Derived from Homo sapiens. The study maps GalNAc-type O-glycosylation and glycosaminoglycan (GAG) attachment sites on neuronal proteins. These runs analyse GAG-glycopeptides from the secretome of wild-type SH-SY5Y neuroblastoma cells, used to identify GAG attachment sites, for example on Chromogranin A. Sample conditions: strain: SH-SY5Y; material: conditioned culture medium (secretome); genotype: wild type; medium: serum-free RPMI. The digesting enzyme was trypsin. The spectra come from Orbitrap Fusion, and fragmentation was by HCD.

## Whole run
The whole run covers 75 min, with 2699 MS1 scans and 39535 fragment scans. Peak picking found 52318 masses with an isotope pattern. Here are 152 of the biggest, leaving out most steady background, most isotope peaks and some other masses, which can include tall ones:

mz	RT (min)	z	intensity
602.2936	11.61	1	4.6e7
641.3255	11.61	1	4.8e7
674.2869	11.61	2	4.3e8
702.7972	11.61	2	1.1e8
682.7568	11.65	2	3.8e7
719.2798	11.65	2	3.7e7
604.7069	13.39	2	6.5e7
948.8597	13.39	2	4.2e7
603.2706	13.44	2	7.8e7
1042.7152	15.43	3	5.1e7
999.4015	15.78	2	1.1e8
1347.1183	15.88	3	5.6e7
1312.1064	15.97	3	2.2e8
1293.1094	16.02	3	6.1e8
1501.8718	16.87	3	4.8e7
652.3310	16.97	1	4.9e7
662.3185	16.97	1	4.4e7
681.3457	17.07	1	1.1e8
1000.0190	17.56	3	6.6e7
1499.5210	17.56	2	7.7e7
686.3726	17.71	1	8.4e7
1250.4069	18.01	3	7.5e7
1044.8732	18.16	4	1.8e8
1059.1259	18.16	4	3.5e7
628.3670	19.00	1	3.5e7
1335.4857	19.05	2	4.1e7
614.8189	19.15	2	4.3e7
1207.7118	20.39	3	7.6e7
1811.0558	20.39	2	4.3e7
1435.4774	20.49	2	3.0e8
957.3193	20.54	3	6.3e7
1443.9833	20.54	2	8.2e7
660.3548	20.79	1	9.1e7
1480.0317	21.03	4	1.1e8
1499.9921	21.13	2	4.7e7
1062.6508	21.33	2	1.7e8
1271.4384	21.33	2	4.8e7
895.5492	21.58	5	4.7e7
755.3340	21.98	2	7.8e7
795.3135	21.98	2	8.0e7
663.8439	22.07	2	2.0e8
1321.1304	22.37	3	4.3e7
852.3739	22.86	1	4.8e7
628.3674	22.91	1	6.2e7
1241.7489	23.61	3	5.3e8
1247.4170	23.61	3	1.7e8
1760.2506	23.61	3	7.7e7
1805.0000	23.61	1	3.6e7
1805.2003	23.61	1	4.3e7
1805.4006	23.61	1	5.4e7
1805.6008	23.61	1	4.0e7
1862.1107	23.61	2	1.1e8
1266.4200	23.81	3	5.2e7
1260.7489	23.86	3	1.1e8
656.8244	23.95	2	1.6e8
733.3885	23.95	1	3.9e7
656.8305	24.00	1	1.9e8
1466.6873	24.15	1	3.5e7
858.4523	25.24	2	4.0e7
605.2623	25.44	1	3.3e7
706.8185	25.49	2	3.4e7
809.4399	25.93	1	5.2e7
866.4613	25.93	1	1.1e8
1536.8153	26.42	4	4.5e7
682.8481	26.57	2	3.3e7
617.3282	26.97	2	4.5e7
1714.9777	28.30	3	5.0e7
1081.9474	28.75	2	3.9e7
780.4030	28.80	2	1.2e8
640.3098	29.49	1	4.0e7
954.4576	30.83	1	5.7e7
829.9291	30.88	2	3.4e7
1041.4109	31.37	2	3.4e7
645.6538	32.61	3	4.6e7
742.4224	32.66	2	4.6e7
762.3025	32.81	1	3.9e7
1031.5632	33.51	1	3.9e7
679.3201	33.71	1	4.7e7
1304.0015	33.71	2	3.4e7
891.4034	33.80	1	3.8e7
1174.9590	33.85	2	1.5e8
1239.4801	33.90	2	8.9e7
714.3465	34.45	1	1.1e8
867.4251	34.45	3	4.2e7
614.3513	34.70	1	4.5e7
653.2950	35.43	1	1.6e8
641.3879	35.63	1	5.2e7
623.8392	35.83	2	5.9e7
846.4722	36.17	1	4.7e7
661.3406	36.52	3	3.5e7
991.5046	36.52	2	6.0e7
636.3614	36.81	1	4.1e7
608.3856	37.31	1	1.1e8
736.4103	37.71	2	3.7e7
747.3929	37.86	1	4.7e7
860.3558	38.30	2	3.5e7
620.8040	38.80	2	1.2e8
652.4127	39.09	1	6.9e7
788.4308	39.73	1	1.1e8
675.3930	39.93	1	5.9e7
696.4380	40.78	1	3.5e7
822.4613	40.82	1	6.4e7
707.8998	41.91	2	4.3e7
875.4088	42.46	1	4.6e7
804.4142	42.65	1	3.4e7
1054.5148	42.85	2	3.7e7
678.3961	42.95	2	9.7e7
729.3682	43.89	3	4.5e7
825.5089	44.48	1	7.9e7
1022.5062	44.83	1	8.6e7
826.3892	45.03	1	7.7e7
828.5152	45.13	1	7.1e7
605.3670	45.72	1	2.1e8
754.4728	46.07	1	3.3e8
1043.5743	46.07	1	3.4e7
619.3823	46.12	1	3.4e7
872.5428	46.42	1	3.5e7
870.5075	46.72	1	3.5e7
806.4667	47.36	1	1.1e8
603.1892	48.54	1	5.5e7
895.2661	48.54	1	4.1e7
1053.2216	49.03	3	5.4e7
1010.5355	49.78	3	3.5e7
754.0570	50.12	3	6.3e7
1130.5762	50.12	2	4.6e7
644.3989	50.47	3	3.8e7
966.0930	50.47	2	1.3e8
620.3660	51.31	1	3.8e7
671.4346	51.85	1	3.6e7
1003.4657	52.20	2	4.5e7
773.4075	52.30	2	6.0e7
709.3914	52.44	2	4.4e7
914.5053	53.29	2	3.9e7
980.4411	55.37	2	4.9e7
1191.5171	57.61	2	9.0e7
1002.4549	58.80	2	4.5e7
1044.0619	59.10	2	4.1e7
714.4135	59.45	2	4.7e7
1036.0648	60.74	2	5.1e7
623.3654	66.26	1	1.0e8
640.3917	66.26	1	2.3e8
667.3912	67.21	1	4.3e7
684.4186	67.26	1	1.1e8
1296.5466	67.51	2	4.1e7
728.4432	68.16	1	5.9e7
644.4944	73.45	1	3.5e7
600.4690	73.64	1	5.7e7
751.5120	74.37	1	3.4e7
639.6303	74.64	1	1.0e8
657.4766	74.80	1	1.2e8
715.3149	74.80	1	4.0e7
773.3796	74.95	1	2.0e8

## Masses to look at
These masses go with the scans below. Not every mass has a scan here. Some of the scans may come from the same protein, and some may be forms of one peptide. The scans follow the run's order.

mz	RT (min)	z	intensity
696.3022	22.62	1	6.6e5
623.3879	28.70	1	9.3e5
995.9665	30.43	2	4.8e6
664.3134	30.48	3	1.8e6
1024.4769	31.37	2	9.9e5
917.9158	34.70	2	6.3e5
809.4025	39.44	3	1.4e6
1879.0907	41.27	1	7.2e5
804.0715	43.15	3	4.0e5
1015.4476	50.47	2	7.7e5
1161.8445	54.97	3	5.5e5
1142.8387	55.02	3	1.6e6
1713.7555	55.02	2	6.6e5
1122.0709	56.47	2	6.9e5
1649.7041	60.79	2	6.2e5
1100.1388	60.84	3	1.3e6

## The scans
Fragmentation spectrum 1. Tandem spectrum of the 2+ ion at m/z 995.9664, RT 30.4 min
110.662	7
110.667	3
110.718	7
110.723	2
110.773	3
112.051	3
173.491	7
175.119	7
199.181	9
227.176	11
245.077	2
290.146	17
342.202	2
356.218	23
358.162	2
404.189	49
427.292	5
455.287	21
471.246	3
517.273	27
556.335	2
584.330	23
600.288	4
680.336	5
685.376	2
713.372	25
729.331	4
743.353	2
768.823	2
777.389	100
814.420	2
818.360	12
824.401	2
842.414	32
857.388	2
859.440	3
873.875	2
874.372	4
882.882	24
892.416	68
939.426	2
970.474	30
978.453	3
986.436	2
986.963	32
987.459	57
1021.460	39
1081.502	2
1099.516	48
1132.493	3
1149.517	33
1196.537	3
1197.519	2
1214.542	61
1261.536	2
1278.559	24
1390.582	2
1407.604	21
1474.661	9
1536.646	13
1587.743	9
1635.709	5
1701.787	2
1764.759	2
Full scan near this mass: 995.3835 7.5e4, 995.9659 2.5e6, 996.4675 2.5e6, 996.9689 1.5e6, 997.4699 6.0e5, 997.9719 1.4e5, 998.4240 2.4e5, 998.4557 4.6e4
Putative peptide: IIEVEEEQEDPYLNDR
Confidence in the match: high
Protein: Fibulin-1 (FBLN1, P23142)
Fragment matches: 175.119 y1, 199.181 a2, 227.176 b2, 245.077 internal ED, 290.146 y2, 342.202 internal IEV, 356.218 b3, 358.162 internal EVE, 404.189 y3, 427.292 a4, 455.287 b4, 471.246 internal IEVE, 517.273 y4, 556.335 a5, 584.330 b5, 680.336 y5, 685.376 a6, 713.372 b6, 768.823 y12(2+), 777.389 y6, 814.420 a7, 818.360 y13(2+), 824.401 b7-18, 842.414 b7, 873.875 y14-18(2+), 874.372 y14-17(2+), 882.882 y14(2+), 892.416 y7, 939.426 y15(2+), 970.474 b8, 986.963 parent-18(2+), 987.459 parent-17(2+), 1021.460 y8, 1081.502 b9-18, 1099.516 b9, 1132.493 y9-17, 1149.517 y9, 1196.537 b10-18, 1197.519 b10-17, 1214.542 b10, 1261.536 y10-17, 1278.559 y10, 1390.582 y11-17, 1407.604 y11, 1474.661 b12, 1536.646 y12, 1587.743 b13, 1635.709 y13, 1701.787 b14, 1764.759 y14

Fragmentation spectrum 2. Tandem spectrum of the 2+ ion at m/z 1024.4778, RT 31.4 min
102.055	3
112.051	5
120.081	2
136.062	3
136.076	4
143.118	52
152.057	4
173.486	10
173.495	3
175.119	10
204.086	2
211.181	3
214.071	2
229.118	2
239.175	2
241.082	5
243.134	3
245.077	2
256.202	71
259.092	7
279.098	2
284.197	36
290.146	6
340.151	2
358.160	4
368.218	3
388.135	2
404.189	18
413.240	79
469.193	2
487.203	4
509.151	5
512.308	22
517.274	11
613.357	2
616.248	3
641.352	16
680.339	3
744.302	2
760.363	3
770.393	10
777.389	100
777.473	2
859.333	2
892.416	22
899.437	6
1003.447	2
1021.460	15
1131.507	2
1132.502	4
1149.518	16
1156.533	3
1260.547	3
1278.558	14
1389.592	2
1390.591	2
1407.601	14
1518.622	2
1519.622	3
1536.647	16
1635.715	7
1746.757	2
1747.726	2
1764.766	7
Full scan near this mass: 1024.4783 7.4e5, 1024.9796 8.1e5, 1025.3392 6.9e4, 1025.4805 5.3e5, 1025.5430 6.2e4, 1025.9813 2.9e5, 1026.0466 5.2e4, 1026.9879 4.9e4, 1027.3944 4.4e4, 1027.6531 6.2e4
Compared with scan 1, this peptide measures about 57.02 Da heavier. The peaks in common include scan 1's y7, y8, y9, y10, y11, y12, y13 and y14. Shifted by that mass: scan 1's b2 to 284.197, b3 to 413.240, b4 to 512.308, b5 to 641.352, b6 to 770.393.
Putative peptide: [Carbamidomethyl]-IIEVEEEQEDPYLNDR
Confidence in the match: medium
Protein: Fibulin-1 (FBLN1, P23142), if the peptide is right
Fragment matches: 102.055 imm(E), 136.076 imm(Y), 143.118 a1, 175.119 y1, 229.118 internal EV, 241.082 internal EE-18, 243.134 internal IE, 245.077 internal ED, 256.202 a2, 259.092 internal EE, 284.197 b2, 290.146 y2, 340.151 internal EVE-18, 358.160 internal EVE, 388.135 internal EEE, 404.189 y3, 413.240 b3, 487.203 internal EVEE, 512.308 b4, 517.274 y4, 613.357 a5, 641.352 b5, 680.339 y5, 760.363 y6-17, 770.393 b6, 777.389 y6, 892.416 y7, 899.437 b7, 1003.447 y8-18, 1021.460 y8, 1131.507 y9-18, 1149.518 y9, 1156.533 b9, 1260.547 y10-18, 1278.558 y10, 1389.592 y11-18, 1390.591 y11-18 M+1, 1407.601 y11, 1518.622 y12-18, 1519.622 y12-17, 1536.647 y12, 1635.715 y13, 1746.757 y14-18, 1747.726 y14-17, 1764.766 y14

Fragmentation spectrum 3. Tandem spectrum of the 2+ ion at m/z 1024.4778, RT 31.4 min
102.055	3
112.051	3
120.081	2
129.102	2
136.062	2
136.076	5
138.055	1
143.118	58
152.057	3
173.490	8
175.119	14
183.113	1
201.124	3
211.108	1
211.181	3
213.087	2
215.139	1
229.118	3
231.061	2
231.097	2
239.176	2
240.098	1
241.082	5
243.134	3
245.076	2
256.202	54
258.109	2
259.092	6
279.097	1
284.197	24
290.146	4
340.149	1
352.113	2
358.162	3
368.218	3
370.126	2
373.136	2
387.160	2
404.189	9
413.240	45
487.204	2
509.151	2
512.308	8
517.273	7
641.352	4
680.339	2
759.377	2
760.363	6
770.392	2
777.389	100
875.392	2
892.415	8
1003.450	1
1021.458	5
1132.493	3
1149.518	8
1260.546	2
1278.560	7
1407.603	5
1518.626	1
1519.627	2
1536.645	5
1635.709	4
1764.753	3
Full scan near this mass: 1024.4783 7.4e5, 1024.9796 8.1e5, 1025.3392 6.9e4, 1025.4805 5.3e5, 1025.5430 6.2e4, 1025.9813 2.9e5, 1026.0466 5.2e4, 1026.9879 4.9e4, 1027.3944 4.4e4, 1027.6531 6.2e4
Relative to scan 1, this peptide measures about 57.02 Da heavier. Shared peaks include that scan's y7, y8, y9, y10, y11, y12, y13 and y14. Moved by the same mass: that scan's b2 to 284.197, b3 to 413.240, b4 to 512.308, b5 to 641.352, b6 to 770.392.
Putative peptide: [Carbamidomethyl]-IIEVEEEQEDPYLNDR
Confidence in the match: medium
Protein: Fibulin-1 (FBLN1, P23142), if the peptide is right
Fragment matches: 102.055 imm(E), 136.076 imm(Y), 143.118 a1, 175.119 y1, 201.124 internal EV-28, 211.108 internal EV-18, 213.087 internal DP, 215.139 internal IE-28, 229.118 internal EV, 231.097 internal EE-28, 240.098 internal EQ-18, 241.082 internal EE-18, 243.134 internal IE, 245.076 internal ED, 256.202 a2, 258.109 internal EQ, 259.092 internal EE, 284.197 b2, 290.146 y2, 340.149 internal EVE-18, 358.162 internal EVE, 373.136 internal QED, 387.160 y3-17, 404.189 y3, 413.240 b3, 487.204 internal EVEE, 512.308 b4, 517.273 y4, 641.352 b5, 680.339 y5, 759.377 y6-18, 760.363 y6-17, 770.392 b6, 777.389 y6, 875.392 y7-17, 892.415 y7, 1003.450 y8-18, 1021.458 y8, 1132.493 y9-17, 1149.518 y9, 1260.546 y10-18, 1278.560 y10, 1407.603 y11, 1518.626 y12-18, 1519.627 y12-17, 1536.645 y12, 1635.709 y13, 1764.753 y14

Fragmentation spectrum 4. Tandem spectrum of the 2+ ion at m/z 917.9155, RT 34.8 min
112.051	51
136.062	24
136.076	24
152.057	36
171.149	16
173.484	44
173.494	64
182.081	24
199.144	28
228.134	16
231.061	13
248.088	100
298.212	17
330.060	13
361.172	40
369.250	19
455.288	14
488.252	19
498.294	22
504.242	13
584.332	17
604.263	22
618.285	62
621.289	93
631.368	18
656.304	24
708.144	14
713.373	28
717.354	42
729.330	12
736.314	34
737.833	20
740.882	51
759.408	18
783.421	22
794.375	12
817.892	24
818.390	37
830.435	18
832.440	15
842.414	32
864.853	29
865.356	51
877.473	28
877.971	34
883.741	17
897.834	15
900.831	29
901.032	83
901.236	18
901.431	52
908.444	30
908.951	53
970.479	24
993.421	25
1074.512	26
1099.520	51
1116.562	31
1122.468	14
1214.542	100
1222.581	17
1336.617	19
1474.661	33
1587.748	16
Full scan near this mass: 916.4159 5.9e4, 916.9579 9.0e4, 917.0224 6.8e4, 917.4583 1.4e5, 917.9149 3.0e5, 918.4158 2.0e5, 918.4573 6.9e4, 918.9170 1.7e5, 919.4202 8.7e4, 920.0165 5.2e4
Compared with scan 1, this peptide measures about 156.10 Da lighter. Shared peaks include scan 1's b5, b6, b7, b8, b9, b10, b12 and b13. Shifted by that mass: that scan's y3 to 248.088 (y2 here), y4 to 361.172 (y3 here), y6 to 621.289 (y5 here), y7 to 736.314 (y6 here), y8 to 865.356 (y7 here).
Putative peptide: IIEVEEEQEDPYLND
Confidence in the match: high
Protein: Fibulin-1 (FBLN1, P23142)
Fragment matches: 136.076 imm(Y), 231.061 y2-17, 248.088 y2, 361.172 y3, 455.288 b4, 488.252 internal PYLN, 584.332 b5, 604.263 y5-17, 621.289 y5, 713.373 b6, 736.314 y6, 842.414 b7, 865.356 y7, 970.479 b8, 993.421 y8, 1099.520 b9, 1122.468 y9, 1214.542 b10, 1474.661 b12, 1587.748 b13

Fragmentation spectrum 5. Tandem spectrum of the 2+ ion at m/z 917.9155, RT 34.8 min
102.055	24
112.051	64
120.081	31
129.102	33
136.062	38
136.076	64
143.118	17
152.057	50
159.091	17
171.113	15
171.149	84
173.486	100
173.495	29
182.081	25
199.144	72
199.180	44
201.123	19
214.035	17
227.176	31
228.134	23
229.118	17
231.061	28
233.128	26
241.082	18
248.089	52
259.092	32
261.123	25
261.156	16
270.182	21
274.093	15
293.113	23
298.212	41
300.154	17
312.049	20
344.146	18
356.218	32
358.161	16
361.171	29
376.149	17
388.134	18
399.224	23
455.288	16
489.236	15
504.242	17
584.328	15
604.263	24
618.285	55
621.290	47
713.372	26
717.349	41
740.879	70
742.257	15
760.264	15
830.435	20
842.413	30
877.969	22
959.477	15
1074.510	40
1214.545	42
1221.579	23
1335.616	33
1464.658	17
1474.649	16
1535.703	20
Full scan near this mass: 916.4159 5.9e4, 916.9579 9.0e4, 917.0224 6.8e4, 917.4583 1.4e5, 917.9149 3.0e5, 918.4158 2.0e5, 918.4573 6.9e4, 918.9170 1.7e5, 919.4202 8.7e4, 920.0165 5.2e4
The same precursor as scan 4 and at about the same time. Shared peaks include scan 4's b5, b6, b7, b10, b12, y2, y3 and y5.
Putative peptide: IIEVEEEQEDPYLND
Confidence in the match: high
Protein: Fibulin-1 (FBLN1, P23142)
Fragment matches: 102.055 imm(E), 136.076 imm(Y), 199.180 a2, 227.176 b2, 231.061 y2-17, 248.089 y2, 344.146 y3-17, 356.218 b3, 358.161 internal EVE, 361.171 y3, 376.149 internal DPY, 388.134 internal EEE, 455.288 b4, 489.236 internal DPYL, 584.328 b5, 604.263 y5-17, 621.290 y5, 713.372 b6, 842.413 b7, 1214.545 b10, 1474.649 b12

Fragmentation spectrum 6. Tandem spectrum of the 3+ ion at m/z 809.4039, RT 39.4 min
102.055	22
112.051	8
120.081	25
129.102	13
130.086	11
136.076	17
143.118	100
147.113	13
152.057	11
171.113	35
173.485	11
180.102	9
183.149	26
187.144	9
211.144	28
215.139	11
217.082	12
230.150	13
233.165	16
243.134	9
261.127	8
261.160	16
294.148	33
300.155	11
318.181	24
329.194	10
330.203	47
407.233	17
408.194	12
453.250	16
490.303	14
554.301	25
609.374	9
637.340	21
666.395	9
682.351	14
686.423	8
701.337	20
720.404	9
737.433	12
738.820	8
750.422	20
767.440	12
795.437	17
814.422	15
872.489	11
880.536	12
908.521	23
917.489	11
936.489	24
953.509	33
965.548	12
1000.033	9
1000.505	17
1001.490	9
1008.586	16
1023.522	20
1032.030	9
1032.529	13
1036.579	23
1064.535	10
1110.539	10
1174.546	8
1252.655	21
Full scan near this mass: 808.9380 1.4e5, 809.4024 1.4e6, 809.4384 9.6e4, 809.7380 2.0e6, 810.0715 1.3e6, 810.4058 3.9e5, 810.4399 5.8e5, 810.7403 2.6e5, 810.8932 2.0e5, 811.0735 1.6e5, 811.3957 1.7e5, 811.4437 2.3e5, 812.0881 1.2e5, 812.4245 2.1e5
Putative peptide: GLEPERIIGATDSSGELM[Oxidation]FLM[Oxidation]K
Confidence in the match: high
Protein: Chromobox protein homolog 1 (CBX1, P83916)
Fragment matches: 102.055 imm(E), 120.081 imm(F), 129.102 y1-18, 130.086 y1-17, 143.118 a2, 147.113 y1, 171.113 b2, 230.150 y2-64, 294.148 y2, 300.155 b3, 407.233 y3, 408.194 internal LM[Oxidation]F, 490.303 y4-64, 554.301 y4, 609.374 internal PERII, 637.340 y5-64, 666.395 internal PERIIG, 682.351 b6, 701.337 y5, 750.422 y6-64, 767.440 a7, 795.437 b7, 814.422 y6, 908.521 b8, 936.489 y8-64, 965.548 b9, 1001.490 b19-18(2+), 1008.586 a10, 1023.522 y9-64, 1036.579 b10, 1174.546 y10, 1252.655 b12

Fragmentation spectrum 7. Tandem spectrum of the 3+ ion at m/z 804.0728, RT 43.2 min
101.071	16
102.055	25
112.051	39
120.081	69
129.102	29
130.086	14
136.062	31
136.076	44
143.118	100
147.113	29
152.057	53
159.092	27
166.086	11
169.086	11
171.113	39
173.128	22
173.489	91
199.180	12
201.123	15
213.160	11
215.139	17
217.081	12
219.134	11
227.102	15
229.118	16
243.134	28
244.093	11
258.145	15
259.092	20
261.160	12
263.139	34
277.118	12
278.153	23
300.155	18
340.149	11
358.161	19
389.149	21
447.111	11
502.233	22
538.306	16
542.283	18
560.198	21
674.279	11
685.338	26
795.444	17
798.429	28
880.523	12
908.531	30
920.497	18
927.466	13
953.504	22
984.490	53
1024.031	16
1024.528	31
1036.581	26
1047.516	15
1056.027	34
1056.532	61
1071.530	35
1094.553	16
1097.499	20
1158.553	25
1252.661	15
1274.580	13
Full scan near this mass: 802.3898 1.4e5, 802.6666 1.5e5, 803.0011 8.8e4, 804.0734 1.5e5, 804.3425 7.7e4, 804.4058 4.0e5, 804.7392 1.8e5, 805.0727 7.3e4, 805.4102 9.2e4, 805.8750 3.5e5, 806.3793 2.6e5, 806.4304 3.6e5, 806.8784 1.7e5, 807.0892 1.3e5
Against scan 6, this peptide measures about 15.99 Da lighter. The peaks in common include that scan's b2, b3, b7, b8, b10, b12 and y1. Shifted by that mass: that scan's y2 to 278.153, y4 to 538.306, y5 to 685.338, y6 to 798.429, y10 to 1158.553.
Putative peptide: GLEPERIIGATDSSGELM[Oxidation]FLMK
Confidence in the match: high
Protein: Chromobox protein homolog 1 (CBX1, P83916)
Fragment matches: 102.055 imm(E), 120.081 imm(F), 129.102 y1-18, 130.086 y1-17, 143.118 a2, 147.113 y1, 171.113 b2, 278.153 y2, 300.155 b3, 538.306 y4, 685.338 y5, 795.444 b7, 798.429 y6, 880.523 a8, 908.531 b8, 920.497 y8-64, 927.466 y7, 984.490 y8, 1024.031 y19-64(2+), 1024.528 y19-64(2+) M+1, 1036.581 b10, 1047.516 y19-17(2+), 1056.027 y19(2+), 1056.532 y19(2+) M+1, 1071.530 y9, 1094.553 y10-64, 1158.553 y10, 1252.661 b12

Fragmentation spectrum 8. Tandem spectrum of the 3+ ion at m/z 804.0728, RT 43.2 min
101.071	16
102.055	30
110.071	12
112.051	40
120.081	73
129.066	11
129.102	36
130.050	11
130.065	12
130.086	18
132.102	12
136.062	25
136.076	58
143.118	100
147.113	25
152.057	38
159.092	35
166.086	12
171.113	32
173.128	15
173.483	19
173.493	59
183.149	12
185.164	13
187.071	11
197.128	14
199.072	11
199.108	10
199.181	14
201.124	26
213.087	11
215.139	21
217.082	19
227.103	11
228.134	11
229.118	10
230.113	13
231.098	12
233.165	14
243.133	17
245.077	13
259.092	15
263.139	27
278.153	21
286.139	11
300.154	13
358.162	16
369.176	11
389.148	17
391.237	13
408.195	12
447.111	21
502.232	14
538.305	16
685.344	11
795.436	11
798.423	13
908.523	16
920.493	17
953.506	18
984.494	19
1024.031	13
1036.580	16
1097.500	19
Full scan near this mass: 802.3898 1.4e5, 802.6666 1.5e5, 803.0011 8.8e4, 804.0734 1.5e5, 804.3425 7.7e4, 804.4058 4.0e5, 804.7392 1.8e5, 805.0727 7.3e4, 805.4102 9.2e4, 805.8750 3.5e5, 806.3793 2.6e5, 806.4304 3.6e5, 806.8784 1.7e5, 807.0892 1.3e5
The same precursor as scan 7 and at about the same time. Shared peaks include scan 7's b8, b10, y1, y2, y4, y5, y6 and y8.
Putative peptide: GLEPERIIGATDSSGELM[Oxidation]FLMK
Confidence in the match: high
Protein: Chromobox protein homolog 1 (CBX1, P83916)
Fragment matches: 102.055 imm(E), 120.081 imm(F), 129.102 y1-18, 130.086 y1-17, 143.118 a2, 147.113 y1, 171.113 b2, 230.113 internal GAT, 278.153 y2, 300.154 b3, 391.237 y3, 408.195 internal LM[Oxidation]F, 538.305 y4, 685.344 y5, 795.436 b7, 798.423 y6, 908.523 b8, 920.493 y8-64, 984.494 y8, 1036.580 b10

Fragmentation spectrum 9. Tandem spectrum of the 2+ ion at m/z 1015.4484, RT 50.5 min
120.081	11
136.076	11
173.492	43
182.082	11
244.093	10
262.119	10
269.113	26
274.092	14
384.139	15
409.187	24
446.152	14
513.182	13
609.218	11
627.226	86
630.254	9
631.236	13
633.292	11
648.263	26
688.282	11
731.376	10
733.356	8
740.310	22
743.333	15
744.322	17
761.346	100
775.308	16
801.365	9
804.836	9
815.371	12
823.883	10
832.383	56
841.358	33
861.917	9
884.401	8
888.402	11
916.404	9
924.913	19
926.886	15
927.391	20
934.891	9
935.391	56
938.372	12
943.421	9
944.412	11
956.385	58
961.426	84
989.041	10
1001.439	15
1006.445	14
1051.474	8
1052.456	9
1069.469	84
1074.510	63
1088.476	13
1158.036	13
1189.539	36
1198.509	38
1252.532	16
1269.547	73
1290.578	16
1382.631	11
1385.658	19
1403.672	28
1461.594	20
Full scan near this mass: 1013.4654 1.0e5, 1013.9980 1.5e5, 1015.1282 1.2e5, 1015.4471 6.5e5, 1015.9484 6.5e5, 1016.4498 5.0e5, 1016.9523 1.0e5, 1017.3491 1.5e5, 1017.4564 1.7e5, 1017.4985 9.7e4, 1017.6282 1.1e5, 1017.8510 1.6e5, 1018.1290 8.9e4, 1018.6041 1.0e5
Putative peptide: QAFDDAIAELDTLNEDSY
Confidence in the match: high
Protein: 14-3-3 protein eta (YWHAH, Q04917)
Fragment matches: 120.081 imm(F), 136.076 imm(Y), 182.082 y1, 244.093 internal NE, 269.113 y2, 384.139 y3, 446.152 internal NEDS, 513.182 y4, 609.218 y5-18, 627.226 y5, 630.254 b6-18, 631.236 b6-17, 648.263 b6, 733.356 a7, 740.310 y6, 743.333 b7-18, 744.322 b7-17, 761.346 b7, 832.383 b8, 841.358 y7, 938.372 y8-18, 943.421 b9-18, 956.385 y8, 961.426 b9, 1006.445 parent-18(2+), 1069.469 y9, 1074.510 b10, 1189.539 b11, 1198.509 y10, 1252.532 y11-17, 1269.547 y11, 1290.578 b12, 1382.631 y12, 1385.658 b13-18, 1403.672 b13

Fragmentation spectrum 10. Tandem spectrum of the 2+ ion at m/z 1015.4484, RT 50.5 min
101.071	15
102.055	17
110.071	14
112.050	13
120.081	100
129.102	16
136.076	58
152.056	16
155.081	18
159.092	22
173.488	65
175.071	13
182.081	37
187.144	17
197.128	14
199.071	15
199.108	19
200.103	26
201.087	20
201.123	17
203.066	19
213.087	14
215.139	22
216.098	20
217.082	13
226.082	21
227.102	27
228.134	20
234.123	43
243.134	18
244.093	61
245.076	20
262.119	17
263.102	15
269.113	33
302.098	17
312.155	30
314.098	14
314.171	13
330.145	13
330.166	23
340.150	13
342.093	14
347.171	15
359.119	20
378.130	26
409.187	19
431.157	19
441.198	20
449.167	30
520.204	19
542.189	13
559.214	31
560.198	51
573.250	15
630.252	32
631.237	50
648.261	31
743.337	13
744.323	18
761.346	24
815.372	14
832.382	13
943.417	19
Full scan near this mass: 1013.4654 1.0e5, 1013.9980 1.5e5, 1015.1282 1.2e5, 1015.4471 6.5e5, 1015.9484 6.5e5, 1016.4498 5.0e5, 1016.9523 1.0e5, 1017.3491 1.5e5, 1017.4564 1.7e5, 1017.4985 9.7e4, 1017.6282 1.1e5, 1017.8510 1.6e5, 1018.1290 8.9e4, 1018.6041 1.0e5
Same precursor as scan 9 and at about the same time. The peaks in common include that scan's b6, b7, b8, y1 and y2.
Putative peptide: QAFDDAIAELDTLNEDSY
Confidence in the match: fairly high
Protein: 14-3-3 protein eta (YWHAH, Q04917)
Fragment matches: 101.071 a1, 102.055 imm(E), 120.081 imm(F), 136.076 imm(Y), 182.081 y1, 200.103 b2, 269.113 y2, 302.098 internal DDA, 312.155 internal LDT-18, 314.171 internal IAE, 330.145 b3-17, 330.166 internal LDT, 347.171 b3, 359.119 internal NED, 378.130 internal FDD, 449.167 internal AFDD, 559.214 b5-18, 560.198 b5-17, 630.252 b6-18, 631.237 b6-17, 648.261 b6, 743.337 b7-18, 744.323 b7-17, 761.346 b7, 832.382 b8, 943.417 b9-18

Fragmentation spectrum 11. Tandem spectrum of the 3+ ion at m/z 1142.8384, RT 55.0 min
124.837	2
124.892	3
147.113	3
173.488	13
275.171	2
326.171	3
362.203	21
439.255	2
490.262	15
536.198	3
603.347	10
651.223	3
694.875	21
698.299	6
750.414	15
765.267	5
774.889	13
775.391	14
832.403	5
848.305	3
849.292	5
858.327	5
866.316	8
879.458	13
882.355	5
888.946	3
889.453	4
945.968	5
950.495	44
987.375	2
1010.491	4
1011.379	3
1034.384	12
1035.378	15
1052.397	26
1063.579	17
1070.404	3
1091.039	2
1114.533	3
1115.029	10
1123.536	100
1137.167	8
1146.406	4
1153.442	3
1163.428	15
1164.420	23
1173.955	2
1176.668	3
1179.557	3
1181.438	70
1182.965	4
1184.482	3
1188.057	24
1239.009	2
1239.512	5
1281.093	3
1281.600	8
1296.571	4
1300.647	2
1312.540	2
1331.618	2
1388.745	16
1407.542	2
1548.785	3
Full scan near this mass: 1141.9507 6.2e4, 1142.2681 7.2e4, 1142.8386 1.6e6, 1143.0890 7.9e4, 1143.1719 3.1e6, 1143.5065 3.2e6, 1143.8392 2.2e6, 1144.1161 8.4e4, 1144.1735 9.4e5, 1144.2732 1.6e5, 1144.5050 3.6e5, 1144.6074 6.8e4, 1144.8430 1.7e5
Putative peptide: GFSDEDNTWEPEENLDC[Carbamidomethyl]PDLIAEFLQSQK
Confidence in the match: high
Protein: Chromobox protein homolog 1 (CBX1, P83916)
Fragment matches: 147.113 y1, 275.171 y2, 326.171 internal PDL, 362.203 y3, 439.255 internal PDLI, 490.262 y4, 536.198 b5, 603.347 y5, 651.223 b6, 694.875 y12(2+), 698.299 internal PEENLD, 750.414 y6, 765.267 b7, 774.889 y13(2+), 775.391 y13(2+) M+1, 832.403 y14(2+), 848.305 b8-18, 849.292 b8-17, 866.316 b8, 879.458 y7, 888.946 y15(2+), 889.453 y15(2+) M+1, 945.968 y16(2+), 950.495 y8, 1010.491 y17(2+), 1034.384 b9-18, 1035.378 b9-17, 1052.397 b9, 1063.579 y9, 1114.533 y19-18(2+), 1115.029 y19-17(2+), 1123.536 y19(2+), 1137.167 parent-17(3+), 1153.442 a10, 1163.428 b10-18, 1164.420 b10-17, 1176.668 y10, 1181.438 b10, 1188.057 y20(2+), 1281.093 y21(2+), 1281.600 y21(2+) M+1, 1331.618 y22(2+), 1388.745 y12, 1407.542 b12, 1548.785 y13

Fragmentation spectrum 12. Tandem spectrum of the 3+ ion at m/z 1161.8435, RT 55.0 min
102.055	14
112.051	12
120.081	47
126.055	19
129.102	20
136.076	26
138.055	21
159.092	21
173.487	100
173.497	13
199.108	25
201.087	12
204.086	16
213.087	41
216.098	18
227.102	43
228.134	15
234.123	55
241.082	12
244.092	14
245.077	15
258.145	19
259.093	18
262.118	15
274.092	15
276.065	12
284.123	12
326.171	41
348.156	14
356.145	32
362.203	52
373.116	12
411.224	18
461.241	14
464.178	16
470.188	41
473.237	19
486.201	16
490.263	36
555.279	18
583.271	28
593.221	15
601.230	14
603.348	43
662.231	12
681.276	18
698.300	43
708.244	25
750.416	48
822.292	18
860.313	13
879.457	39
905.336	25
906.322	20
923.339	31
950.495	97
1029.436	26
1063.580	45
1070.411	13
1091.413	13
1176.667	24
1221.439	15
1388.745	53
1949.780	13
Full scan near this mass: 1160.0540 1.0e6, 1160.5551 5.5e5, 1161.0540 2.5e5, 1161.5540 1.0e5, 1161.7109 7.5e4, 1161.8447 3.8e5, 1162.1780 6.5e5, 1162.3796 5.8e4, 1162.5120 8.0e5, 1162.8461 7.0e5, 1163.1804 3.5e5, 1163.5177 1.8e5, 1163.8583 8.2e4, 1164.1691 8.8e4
Against scan 11, the neutral mass is about 57.02 Da heavier. Shared peaks include scan 11's y4, y5, y6, y7, y8, y9, y10 and y12. Shifted by that mass: scan 11's b5 to 593.221, b6 to 708.244, b7 to 822.292, b8 to 923.339.
Putative peptide: [Carbamidomethyl]-GFSDEDNTWEPEENLDC[Carbamidomethyl]PDLIAEFLQSQK
Confidence in the match: medium
Protein: Chromobox protein homolog 1 (CBX1, P83916), if the peptide is right
Fragment matches: 102.055 imm(E), 120.081 imm(F), 129.102 y1-18, 159.092 imm(W), 199.108 internal EP-28, 201.087 internal AE, 213.087 internal PD, 216.098 internal NT, 227.102 internal EP, 228.134 internal NL, 234.123 a2, 241.082 internal EE-18, 244.092 internal EN, 245.077 internal DE, 258.145 y2-17, 259.093 internal EE, 262.118 b2, 276.065 internal DC[Carbamidomethyl], 326.171 internal PDL, 348.156 internal AEF, 356.145 internal EPE, 362.203 y3, 373.116 internal DC[Carbamidomethyl]P, 461.241 internal IAEF, 464.178 b4, 470.188 internal PEEN, 473.237 y4-17, 486.201 internal LDC[Carbamidomethyl]P, 490.263 y4, 583.271 internal PEENL, 593.221 b5, 603.348 y5, 698.300 internal PEENLD, 708.244 b6, 750.416 y6, 822.292 b7, 879.457 y7, 905.336 b8-18, 923.339 b8, 950.495 y8, 1063.580 y9, 1091.413 b9-18, 1176.667 y10, 1221.439 b10-17, 1388.745 y12

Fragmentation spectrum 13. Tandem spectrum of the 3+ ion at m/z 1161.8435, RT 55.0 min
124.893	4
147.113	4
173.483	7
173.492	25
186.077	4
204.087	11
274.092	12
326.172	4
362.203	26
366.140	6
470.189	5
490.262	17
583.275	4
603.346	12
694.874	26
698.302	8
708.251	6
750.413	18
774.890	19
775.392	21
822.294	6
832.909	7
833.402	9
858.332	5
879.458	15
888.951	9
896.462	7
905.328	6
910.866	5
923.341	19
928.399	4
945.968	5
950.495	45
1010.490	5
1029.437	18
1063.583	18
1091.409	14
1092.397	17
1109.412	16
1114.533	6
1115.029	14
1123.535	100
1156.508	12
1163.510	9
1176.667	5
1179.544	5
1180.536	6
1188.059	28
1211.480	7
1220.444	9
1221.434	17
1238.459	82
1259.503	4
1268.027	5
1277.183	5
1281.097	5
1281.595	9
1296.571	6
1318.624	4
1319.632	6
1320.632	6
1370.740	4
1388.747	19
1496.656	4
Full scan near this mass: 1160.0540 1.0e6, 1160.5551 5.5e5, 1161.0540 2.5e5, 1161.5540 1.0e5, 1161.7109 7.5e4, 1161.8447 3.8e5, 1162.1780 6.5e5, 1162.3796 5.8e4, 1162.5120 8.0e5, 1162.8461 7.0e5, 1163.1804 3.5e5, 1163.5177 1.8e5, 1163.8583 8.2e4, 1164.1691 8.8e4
Putative peptide: [Carbamidomethyl]-GFSDEDNTWEPEENLDC[Carbamidomethyl]PDLIAEFLQSQK
Confidence in the match: very low
Runners-up: GFSD[Carbamidomethyl]EDNTWEPEENLDC[Carbamidomethyl]PDLIAEFLQSQK [very low]; GFSDE[Carbamidomethyl]DNTWEPEENLDC[Carbamidomethyl]PDLIAEFLQSQK [very low]; GFSDED[Carbamidomethyl]NTWEPEENLDC[Carbamidomethyl]PDLIAEFLQSQK [very low]
Positional isomers that this scan does not fully resolve.
Protein: Chromobox protein homolog 1 (CBX1, P83916), if the peptide is right
Fragment matches under the best match: 147.113 y1, 326.172 internal PDL, 362.203 y3, 470.189 internal PEEN, 490.262 y4, 583.275 internal PEENL, 603.346 y5, 694.874 y12(2+), 698.302 internal PEENLD, 708.251 b6, 750.413 y6, 774.890 y13(2+), 775.392 y13(2+) M+1, 822.294 b7, 879.458 y7, 888.951 y15(2+), 905.328 b8-18, 923.341 b8, 945.968 y16(2+), 950.495 y8, 1010.490 y17(2+), 1063.583 y9, 1091.409 b9-18, 1092.397 b9-17, 1109.412 b9, 1114.533 y19-18(2+), 1115.029 y19-17(2+), 1123.535 y19(2+), 1176.667 y10, 1179.544 y20-17(2+), 1188.059 y20(2+), 1220.444 b10-18, 1221.434 b10-17, 1238.459 b10, 1281.097 y21(2+), 1281.595 y21(2+) M+1, 1370.740 y12-18, 1388.747 y12

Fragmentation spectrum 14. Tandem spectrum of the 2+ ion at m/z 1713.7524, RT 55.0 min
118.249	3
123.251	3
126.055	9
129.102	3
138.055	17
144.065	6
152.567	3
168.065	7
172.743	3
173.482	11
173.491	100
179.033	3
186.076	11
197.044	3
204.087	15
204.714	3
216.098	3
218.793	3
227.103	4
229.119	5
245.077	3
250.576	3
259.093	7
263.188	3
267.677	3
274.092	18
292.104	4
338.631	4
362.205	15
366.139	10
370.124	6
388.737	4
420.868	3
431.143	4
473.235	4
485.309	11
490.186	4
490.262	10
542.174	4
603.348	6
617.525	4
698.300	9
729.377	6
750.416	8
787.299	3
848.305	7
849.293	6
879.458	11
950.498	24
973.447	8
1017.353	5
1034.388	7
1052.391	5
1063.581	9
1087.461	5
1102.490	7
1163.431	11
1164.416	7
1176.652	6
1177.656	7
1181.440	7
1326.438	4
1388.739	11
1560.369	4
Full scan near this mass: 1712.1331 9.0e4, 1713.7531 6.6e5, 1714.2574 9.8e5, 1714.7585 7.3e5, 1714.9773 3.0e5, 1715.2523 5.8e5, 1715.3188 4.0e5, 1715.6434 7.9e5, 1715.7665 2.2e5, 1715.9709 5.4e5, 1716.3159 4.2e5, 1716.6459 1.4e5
Same neutral mass as scan 11, in a different charge state and at about the same time. Shared peaks include that scan's y3, y4, y5, y6, y7, y8, y9 and y12.
Putative peptide: GFSDEDNTWEPEENLDC[Carbamidomethyl]PDLIAEFLQSQK
Confidence in the match: fairly high
Protein: Chromobox protein homolog 1 (CBX1, P83916)
Fragment matches: 129.102 y1-18, 362.205 y3, 473.235 y4-17, 490.262 y4, 603.348 y5, 698.300 internal PEENLD, 750.416 y6, 848.305 b8-18, 849.293 b8-17, 879.458 y7, 950.498 y8, 1034.388 b9-18, 1052.391 b9, 1063.581 y9, 1163.431 b10-18, 1164.416 b10-17, 1181.440 b10, 1388.739 y12

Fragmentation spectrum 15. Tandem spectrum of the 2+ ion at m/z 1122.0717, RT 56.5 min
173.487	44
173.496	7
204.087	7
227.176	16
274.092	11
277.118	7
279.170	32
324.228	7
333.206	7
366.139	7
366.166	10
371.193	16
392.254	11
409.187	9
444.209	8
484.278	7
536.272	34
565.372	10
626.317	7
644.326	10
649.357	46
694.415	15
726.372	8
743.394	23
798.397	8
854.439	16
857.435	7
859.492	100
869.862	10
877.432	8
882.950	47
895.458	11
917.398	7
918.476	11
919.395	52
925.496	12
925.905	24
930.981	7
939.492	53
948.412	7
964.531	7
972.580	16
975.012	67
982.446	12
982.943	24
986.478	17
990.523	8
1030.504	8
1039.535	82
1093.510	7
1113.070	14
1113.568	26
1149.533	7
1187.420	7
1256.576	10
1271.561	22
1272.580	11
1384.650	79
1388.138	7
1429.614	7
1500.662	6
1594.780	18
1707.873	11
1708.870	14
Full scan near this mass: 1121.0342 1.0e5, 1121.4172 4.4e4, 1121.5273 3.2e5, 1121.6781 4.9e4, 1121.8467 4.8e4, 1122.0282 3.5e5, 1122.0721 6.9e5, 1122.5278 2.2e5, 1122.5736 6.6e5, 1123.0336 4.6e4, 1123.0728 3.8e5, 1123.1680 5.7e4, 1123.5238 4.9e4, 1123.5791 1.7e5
Putative peptide: IANDNSLNHEYLPILGLAEF
Confidence in the match: fairly high
Protein: Aspartate aminotransferase, cytoplasmic (GOT1, P17174)
Fragment matches: 227.176 internal IL, 277.118 y2-18, 324.228 internal LPI, 366.166 y3, 371.193 internal GLAE, 536.272 y5, 565.372 internal PILGLA, 649.357 y6, 854.439 b15(2+), 859.492 y8, 882.950 b16(2+), 930.981 b17-17(2+), 939.492 b17(2+), 972.580 y9, 975.012 b18(2+), 1039.535 b19(2+), 1113.070 parent-18(2+), 1113.568 parent-17(2+), 1271.561 b11, 1384.650 b12, 1594.780 b14, 1707.873 b15, 1708.870 b15 M+1

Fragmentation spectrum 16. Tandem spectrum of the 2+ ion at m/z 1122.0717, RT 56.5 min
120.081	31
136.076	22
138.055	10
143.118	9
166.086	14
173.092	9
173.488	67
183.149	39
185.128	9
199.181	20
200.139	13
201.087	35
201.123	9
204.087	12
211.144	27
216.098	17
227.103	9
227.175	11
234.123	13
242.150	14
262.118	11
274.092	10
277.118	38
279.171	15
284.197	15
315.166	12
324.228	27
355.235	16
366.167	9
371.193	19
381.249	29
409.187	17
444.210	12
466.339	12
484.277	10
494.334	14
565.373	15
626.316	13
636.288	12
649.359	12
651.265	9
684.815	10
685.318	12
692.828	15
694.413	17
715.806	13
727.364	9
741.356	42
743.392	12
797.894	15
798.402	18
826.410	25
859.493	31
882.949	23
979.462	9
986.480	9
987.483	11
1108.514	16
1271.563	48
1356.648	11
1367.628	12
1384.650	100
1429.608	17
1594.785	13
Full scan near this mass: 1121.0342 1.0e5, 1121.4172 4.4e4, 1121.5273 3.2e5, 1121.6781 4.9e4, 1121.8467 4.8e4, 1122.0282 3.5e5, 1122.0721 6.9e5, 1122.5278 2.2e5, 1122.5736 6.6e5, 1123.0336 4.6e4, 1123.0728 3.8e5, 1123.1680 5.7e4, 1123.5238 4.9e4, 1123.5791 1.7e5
The same precursor as scan 15 and at about the same time. Shared peaks include that scan's b11, b12, b14, b16(2+), y3, y6 and y8.
Putative peptide: IANDNSLNHEYLPILGLAEF
Confidence in the match: high
Protein: Aspartate aminotransferase, cytoplasmic (GOT1, P17174)
Fragment matches: 120.081 imm(F), 136.076 imm(Y), 166.086 y1, 185.128 b2, 242.150 internal GLA, 277.118 y2-18, 284.197 internal ILG, 315.166 internal NSL, 324.228 internal LPI, 355.235 internal LGLA, 366.167 y3, 371.193 internal GLAE, 381.249 internal PILG, 494.334 internal PILGL, 565.373 internal PILGLA, 636.288 b11(2+), 649.359 y6, 692.828 b12(2+), 741.356 b13(2+), 797.894 b14(2+), 798.402 b14(2+) M+1, 859.493 y8, 882.949 b16(2+), 979.462 b9, 1108.514 b10, 1271.563 b11, 1356.648 a12, 1367.628 b12-17, 1384.650 b12, 1594.785 b14

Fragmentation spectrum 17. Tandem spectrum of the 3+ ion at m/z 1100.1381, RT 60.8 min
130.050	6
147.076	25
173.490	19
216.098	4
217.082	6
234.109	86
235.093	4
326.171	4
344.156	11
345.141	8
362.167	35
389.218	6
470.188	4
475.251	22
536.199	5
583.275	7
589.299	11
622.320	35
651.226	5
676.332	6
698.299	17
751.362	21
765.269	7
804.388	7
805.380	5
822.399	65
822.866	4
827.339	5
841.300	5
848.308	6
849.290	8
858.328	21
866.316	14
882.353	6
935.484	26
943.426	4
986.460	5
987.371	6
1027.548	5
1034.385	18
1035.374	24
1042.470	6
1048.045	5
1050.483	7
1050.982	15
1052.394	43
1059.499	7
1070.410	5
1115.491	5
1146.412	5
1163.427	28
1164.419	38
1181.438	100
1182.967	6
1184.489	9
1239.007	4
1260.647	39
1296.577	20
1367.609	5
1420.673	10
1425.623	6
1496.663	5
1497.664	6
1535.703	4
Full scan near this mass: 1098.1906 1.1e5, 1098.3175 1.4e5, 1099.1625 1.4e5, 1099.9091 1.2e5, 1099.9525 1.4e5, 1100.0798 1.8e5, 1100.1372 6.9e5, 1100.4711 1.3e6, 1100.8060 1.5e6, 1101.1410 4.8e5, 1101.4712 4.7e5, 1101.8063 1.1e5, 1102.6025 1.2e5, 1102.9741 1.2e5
Relative to scan 14, the neutral mass is about 128.10 Da lighter. Recurring here: that scan's b9 and b10. Moved by the same mass: that scan's y3 to 234.109 (y2 here), y4 to 362.167 (y3 here), y5 to 475.251 (y4 here), y6 to 622.320 (y5 here), y7 to 751.362 (y6 here).
Putative peptide: GFSDEDNTWEPEENLDC[Carbamidomethyl]PDLIAEFLQSQ
Confidence in the match: high
Protein: Chromobox protein homolog 1 (CBX1, P83916)
Fragment matches: 130.050 y1-17, 147.076 y1, 216.098 y2-18, 217.082 y2-17, 234.109 y2, 326.171 internal PDL, 344.156 y3-18, 345.141 y3-17, 362.167 y3, 389.218 internal FLQ, 470.188 internal PEEN, 475.251 y4, 536.199 b5, 583.275 internal PEENL, 622.320 y5, 651.226 b6, 698.299 internal PEENLD, 751.362 y6, 765.269 b7, 804.388 y7-18, 805.380 y7-17, 822.399 y7, 848.308 b8-18, 849.290 b8-17, 866.316 b8, 935.484 y8, 1034.385 b9-18, 1035.374 b9-17, 1052.394 b9, 1163.427 b10-18, 1164.419 b10-17, 1181.438 b10, 1260.647 y11, 1420.673 y12, 1535.703 y13

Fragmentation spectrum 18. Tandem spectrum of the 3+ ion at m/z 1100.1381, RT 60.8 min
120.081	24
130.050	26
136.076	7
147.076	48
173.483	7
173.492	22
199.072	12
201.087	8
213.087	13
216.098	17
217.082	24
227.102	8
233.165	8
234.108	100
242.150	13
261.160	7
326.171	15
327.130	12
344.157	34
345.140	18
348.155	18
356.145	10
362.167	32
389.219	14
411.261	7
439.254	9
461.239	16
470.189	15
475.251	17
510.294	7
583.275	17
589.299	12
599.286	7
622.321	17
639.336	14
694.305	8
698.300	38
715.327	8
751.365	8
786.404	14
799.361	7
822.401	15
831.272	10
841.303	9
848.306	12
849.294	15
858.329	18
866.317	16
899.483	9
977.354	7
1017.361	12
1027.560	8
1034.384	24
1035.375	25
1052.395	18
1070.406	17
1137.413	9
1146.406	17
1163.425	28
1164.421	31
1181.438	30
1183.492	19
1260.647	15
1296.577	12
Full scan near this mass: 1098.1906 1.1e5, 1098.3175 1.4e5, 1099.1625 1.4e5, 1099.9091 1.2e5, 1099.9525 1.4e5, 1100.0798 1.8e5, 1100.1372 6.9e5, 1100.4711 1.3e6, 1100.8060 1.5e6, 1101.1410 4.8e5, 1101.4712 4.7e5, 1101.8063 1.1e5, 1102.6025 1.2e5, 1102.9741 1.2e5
The same precursor as scan 17 and at about the same time. Recurring here: scan 17's y1, y2, y3, y4, y5, y6, y7 and y11.
Putative peptide: GFSDEDNTWEPEENLDC[Carbamidomethyl]PDLIAEFLQSQ
Confidence in the match: fairly high
Protein: Chromobox protein homolog 1 (CBX1, P83916)
Fragment matches: 120.081 imm(F), 130.050 y1-17, 147.076 y1, 201.087 internal AE, 213.087 internal PD, 216.098 y2-18, 217.082 y2-17, 227.102 internal EP, 233.165 internal FL-28, 234.108 y2, 242.150 internal LQ, 261.160 internal FL, 326.171 internal PDL, 344.157 y3-18, 345.140 y3-17, 348.155 internal AEF, 356.145 internal EPE, 362.167 y3, 389.219 internal FLQ, 439.254 internal PDLI, 461.239 internal IAEF, 470.189 internal PEEN, 475.251 y4, 510.294 internal PDLIA, 583.275 internal PEENL, 622.321 y5, 639.336 internal PDLIAE, 698.300 internal PEENLD, 751.365 y6, 822.401 y7, 848.306 b8-18, 849.294 b8-17, 866.317 b8, 1034.384 b9-18, 1035.375 b9-17, 1052.395 b9, 1163.425 b10-18, 1164.421 b10-17, 1181.438 b10, 1260.647 y11

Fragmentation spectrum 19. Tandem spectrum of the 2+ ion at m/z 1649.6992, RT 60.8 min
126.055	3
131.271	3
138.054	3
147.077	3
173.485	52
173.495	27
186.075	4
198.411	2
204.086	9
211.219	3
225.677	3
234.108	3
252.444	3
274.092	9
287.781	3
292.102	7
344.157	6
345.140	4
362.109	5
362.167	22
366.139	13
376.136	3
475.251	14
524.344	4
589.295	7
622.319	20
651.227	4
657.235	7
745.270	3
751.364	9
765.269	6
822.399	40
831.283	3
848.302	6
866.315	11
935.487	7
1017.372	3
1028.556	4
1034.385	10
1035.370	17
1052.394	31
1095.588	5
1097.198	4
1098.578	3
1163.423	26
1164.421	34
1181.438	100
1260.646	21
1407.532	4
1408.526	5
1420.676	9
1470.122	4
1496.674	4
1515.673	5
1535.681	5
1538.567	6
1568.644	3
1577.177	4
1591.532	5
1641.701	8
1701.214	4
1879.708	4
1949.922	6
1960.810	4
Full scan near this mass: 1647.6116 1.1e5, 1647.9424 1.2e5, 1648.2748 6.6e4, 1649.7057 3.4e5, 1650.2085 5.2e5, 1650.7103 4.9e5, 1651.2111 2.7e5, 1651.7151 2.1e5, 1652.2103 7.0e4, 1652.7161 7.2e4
Same neutral mass as scan 17, in a different charge state and at about the same time. Recurring here: scan 17's y3, y4, y5, y6, y7, y8, y11 and y12.
Putative peptide: GFSDEDNTWEPEENLDC[Carbamidomethyl]PDLIAEFLQSQ
Confidence in the match: high
Protein: Chromobox protein homolog 1 (CBX1, P83916)
Fragment matches: 147.077 y1, 234.108 y2, 344.157 y3-18, 345.140 y3-17, 362.167 y3, 475.251 y4, 622.319 y5, 651.227 b6, 751.364 y6, 765.269 b7, 822.399 y7, 848.302 b8-18, 866.315 b8, 935.487 y8, 1034.385 b9-18, 1035.370 b9-17, 1052.394 b9, 1163.423 b10-18, 1164.421 b10-17, 1181.438 b10, 1260.646 y11, 1407.532 b12, 1408.526 b12 M+1, 1420.676 y12

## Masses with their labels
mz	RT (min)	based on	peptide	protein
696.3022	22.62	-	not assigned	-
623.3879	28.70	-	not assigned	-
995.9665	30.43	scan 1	IIEVEEEQEDPYLNDR	FBLN1
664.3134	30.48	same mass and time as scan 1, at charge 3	IIEVEEEQEDPYLNDR	FBLN1
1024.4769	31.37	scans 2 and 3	[Carbamidomethyl]-IIEVEEEQEDPYLNDR (uncertain)	FBLN1, if the peptide is right
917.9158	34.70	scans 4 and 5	IIEVEEEQEDPYLND	FBLN1
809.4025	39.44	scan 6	GLEPERIIGATDSSGELM[Oxidation]FLM[Oxidation]K	CBX1
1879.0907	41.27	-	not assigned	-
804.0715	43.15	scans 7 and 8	GLEPERIIGATDSSGELM[Oxidation]FLMK	CBX1
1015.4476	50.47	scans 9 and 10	QAFDDAIAELDTLNEDSY	YWHAH
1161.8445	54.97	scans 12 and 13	[Carbamidomethyl]-GFSDEDNTWEPEENLDC[Carbamidomethyl]PDLIAEFLQSQK (uncertain)	CBX1, if the peptide is right
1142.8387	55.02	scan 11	GFSDEDNTWEPEENLDC[Carbamidomethyl]PDLIAEFLQSQK	CBX1
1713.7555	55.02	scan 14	GFSDEDNTWEPEENLDC[Carbamidomethyl]PDLIAEFLQSQK	CBX1
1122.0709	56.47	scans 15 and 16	IANDNSLNHEYLPILGLAEF	GOT1
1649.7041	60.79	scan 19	GFSDEDNTWEPEENLDC[Carbamidomethyl]PDLIAEFLQSQ	CBX1
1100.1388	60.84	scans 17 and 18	GFSDEDNTWEPEENLDC[Carbamidomethyl]PDLIAEFLQSQ	CBX1

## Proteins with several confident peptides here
- Scans 1, 4 and 5: 2 peptides of Fibulin-1 (FBLN1, P23142). These scans cover residues 164-179 of its 703 residues. Scans 2 and 3 may belong here too.
- Scans 6, 7, 8, 11, 14, 17, 18 and 19: 3 peptides of Chromobox protein homolog 1 (CBX1, P83916). These scans cover residues 44-72 and 116-137 of its 185 residues. Scans 12 and 13 may belong here too.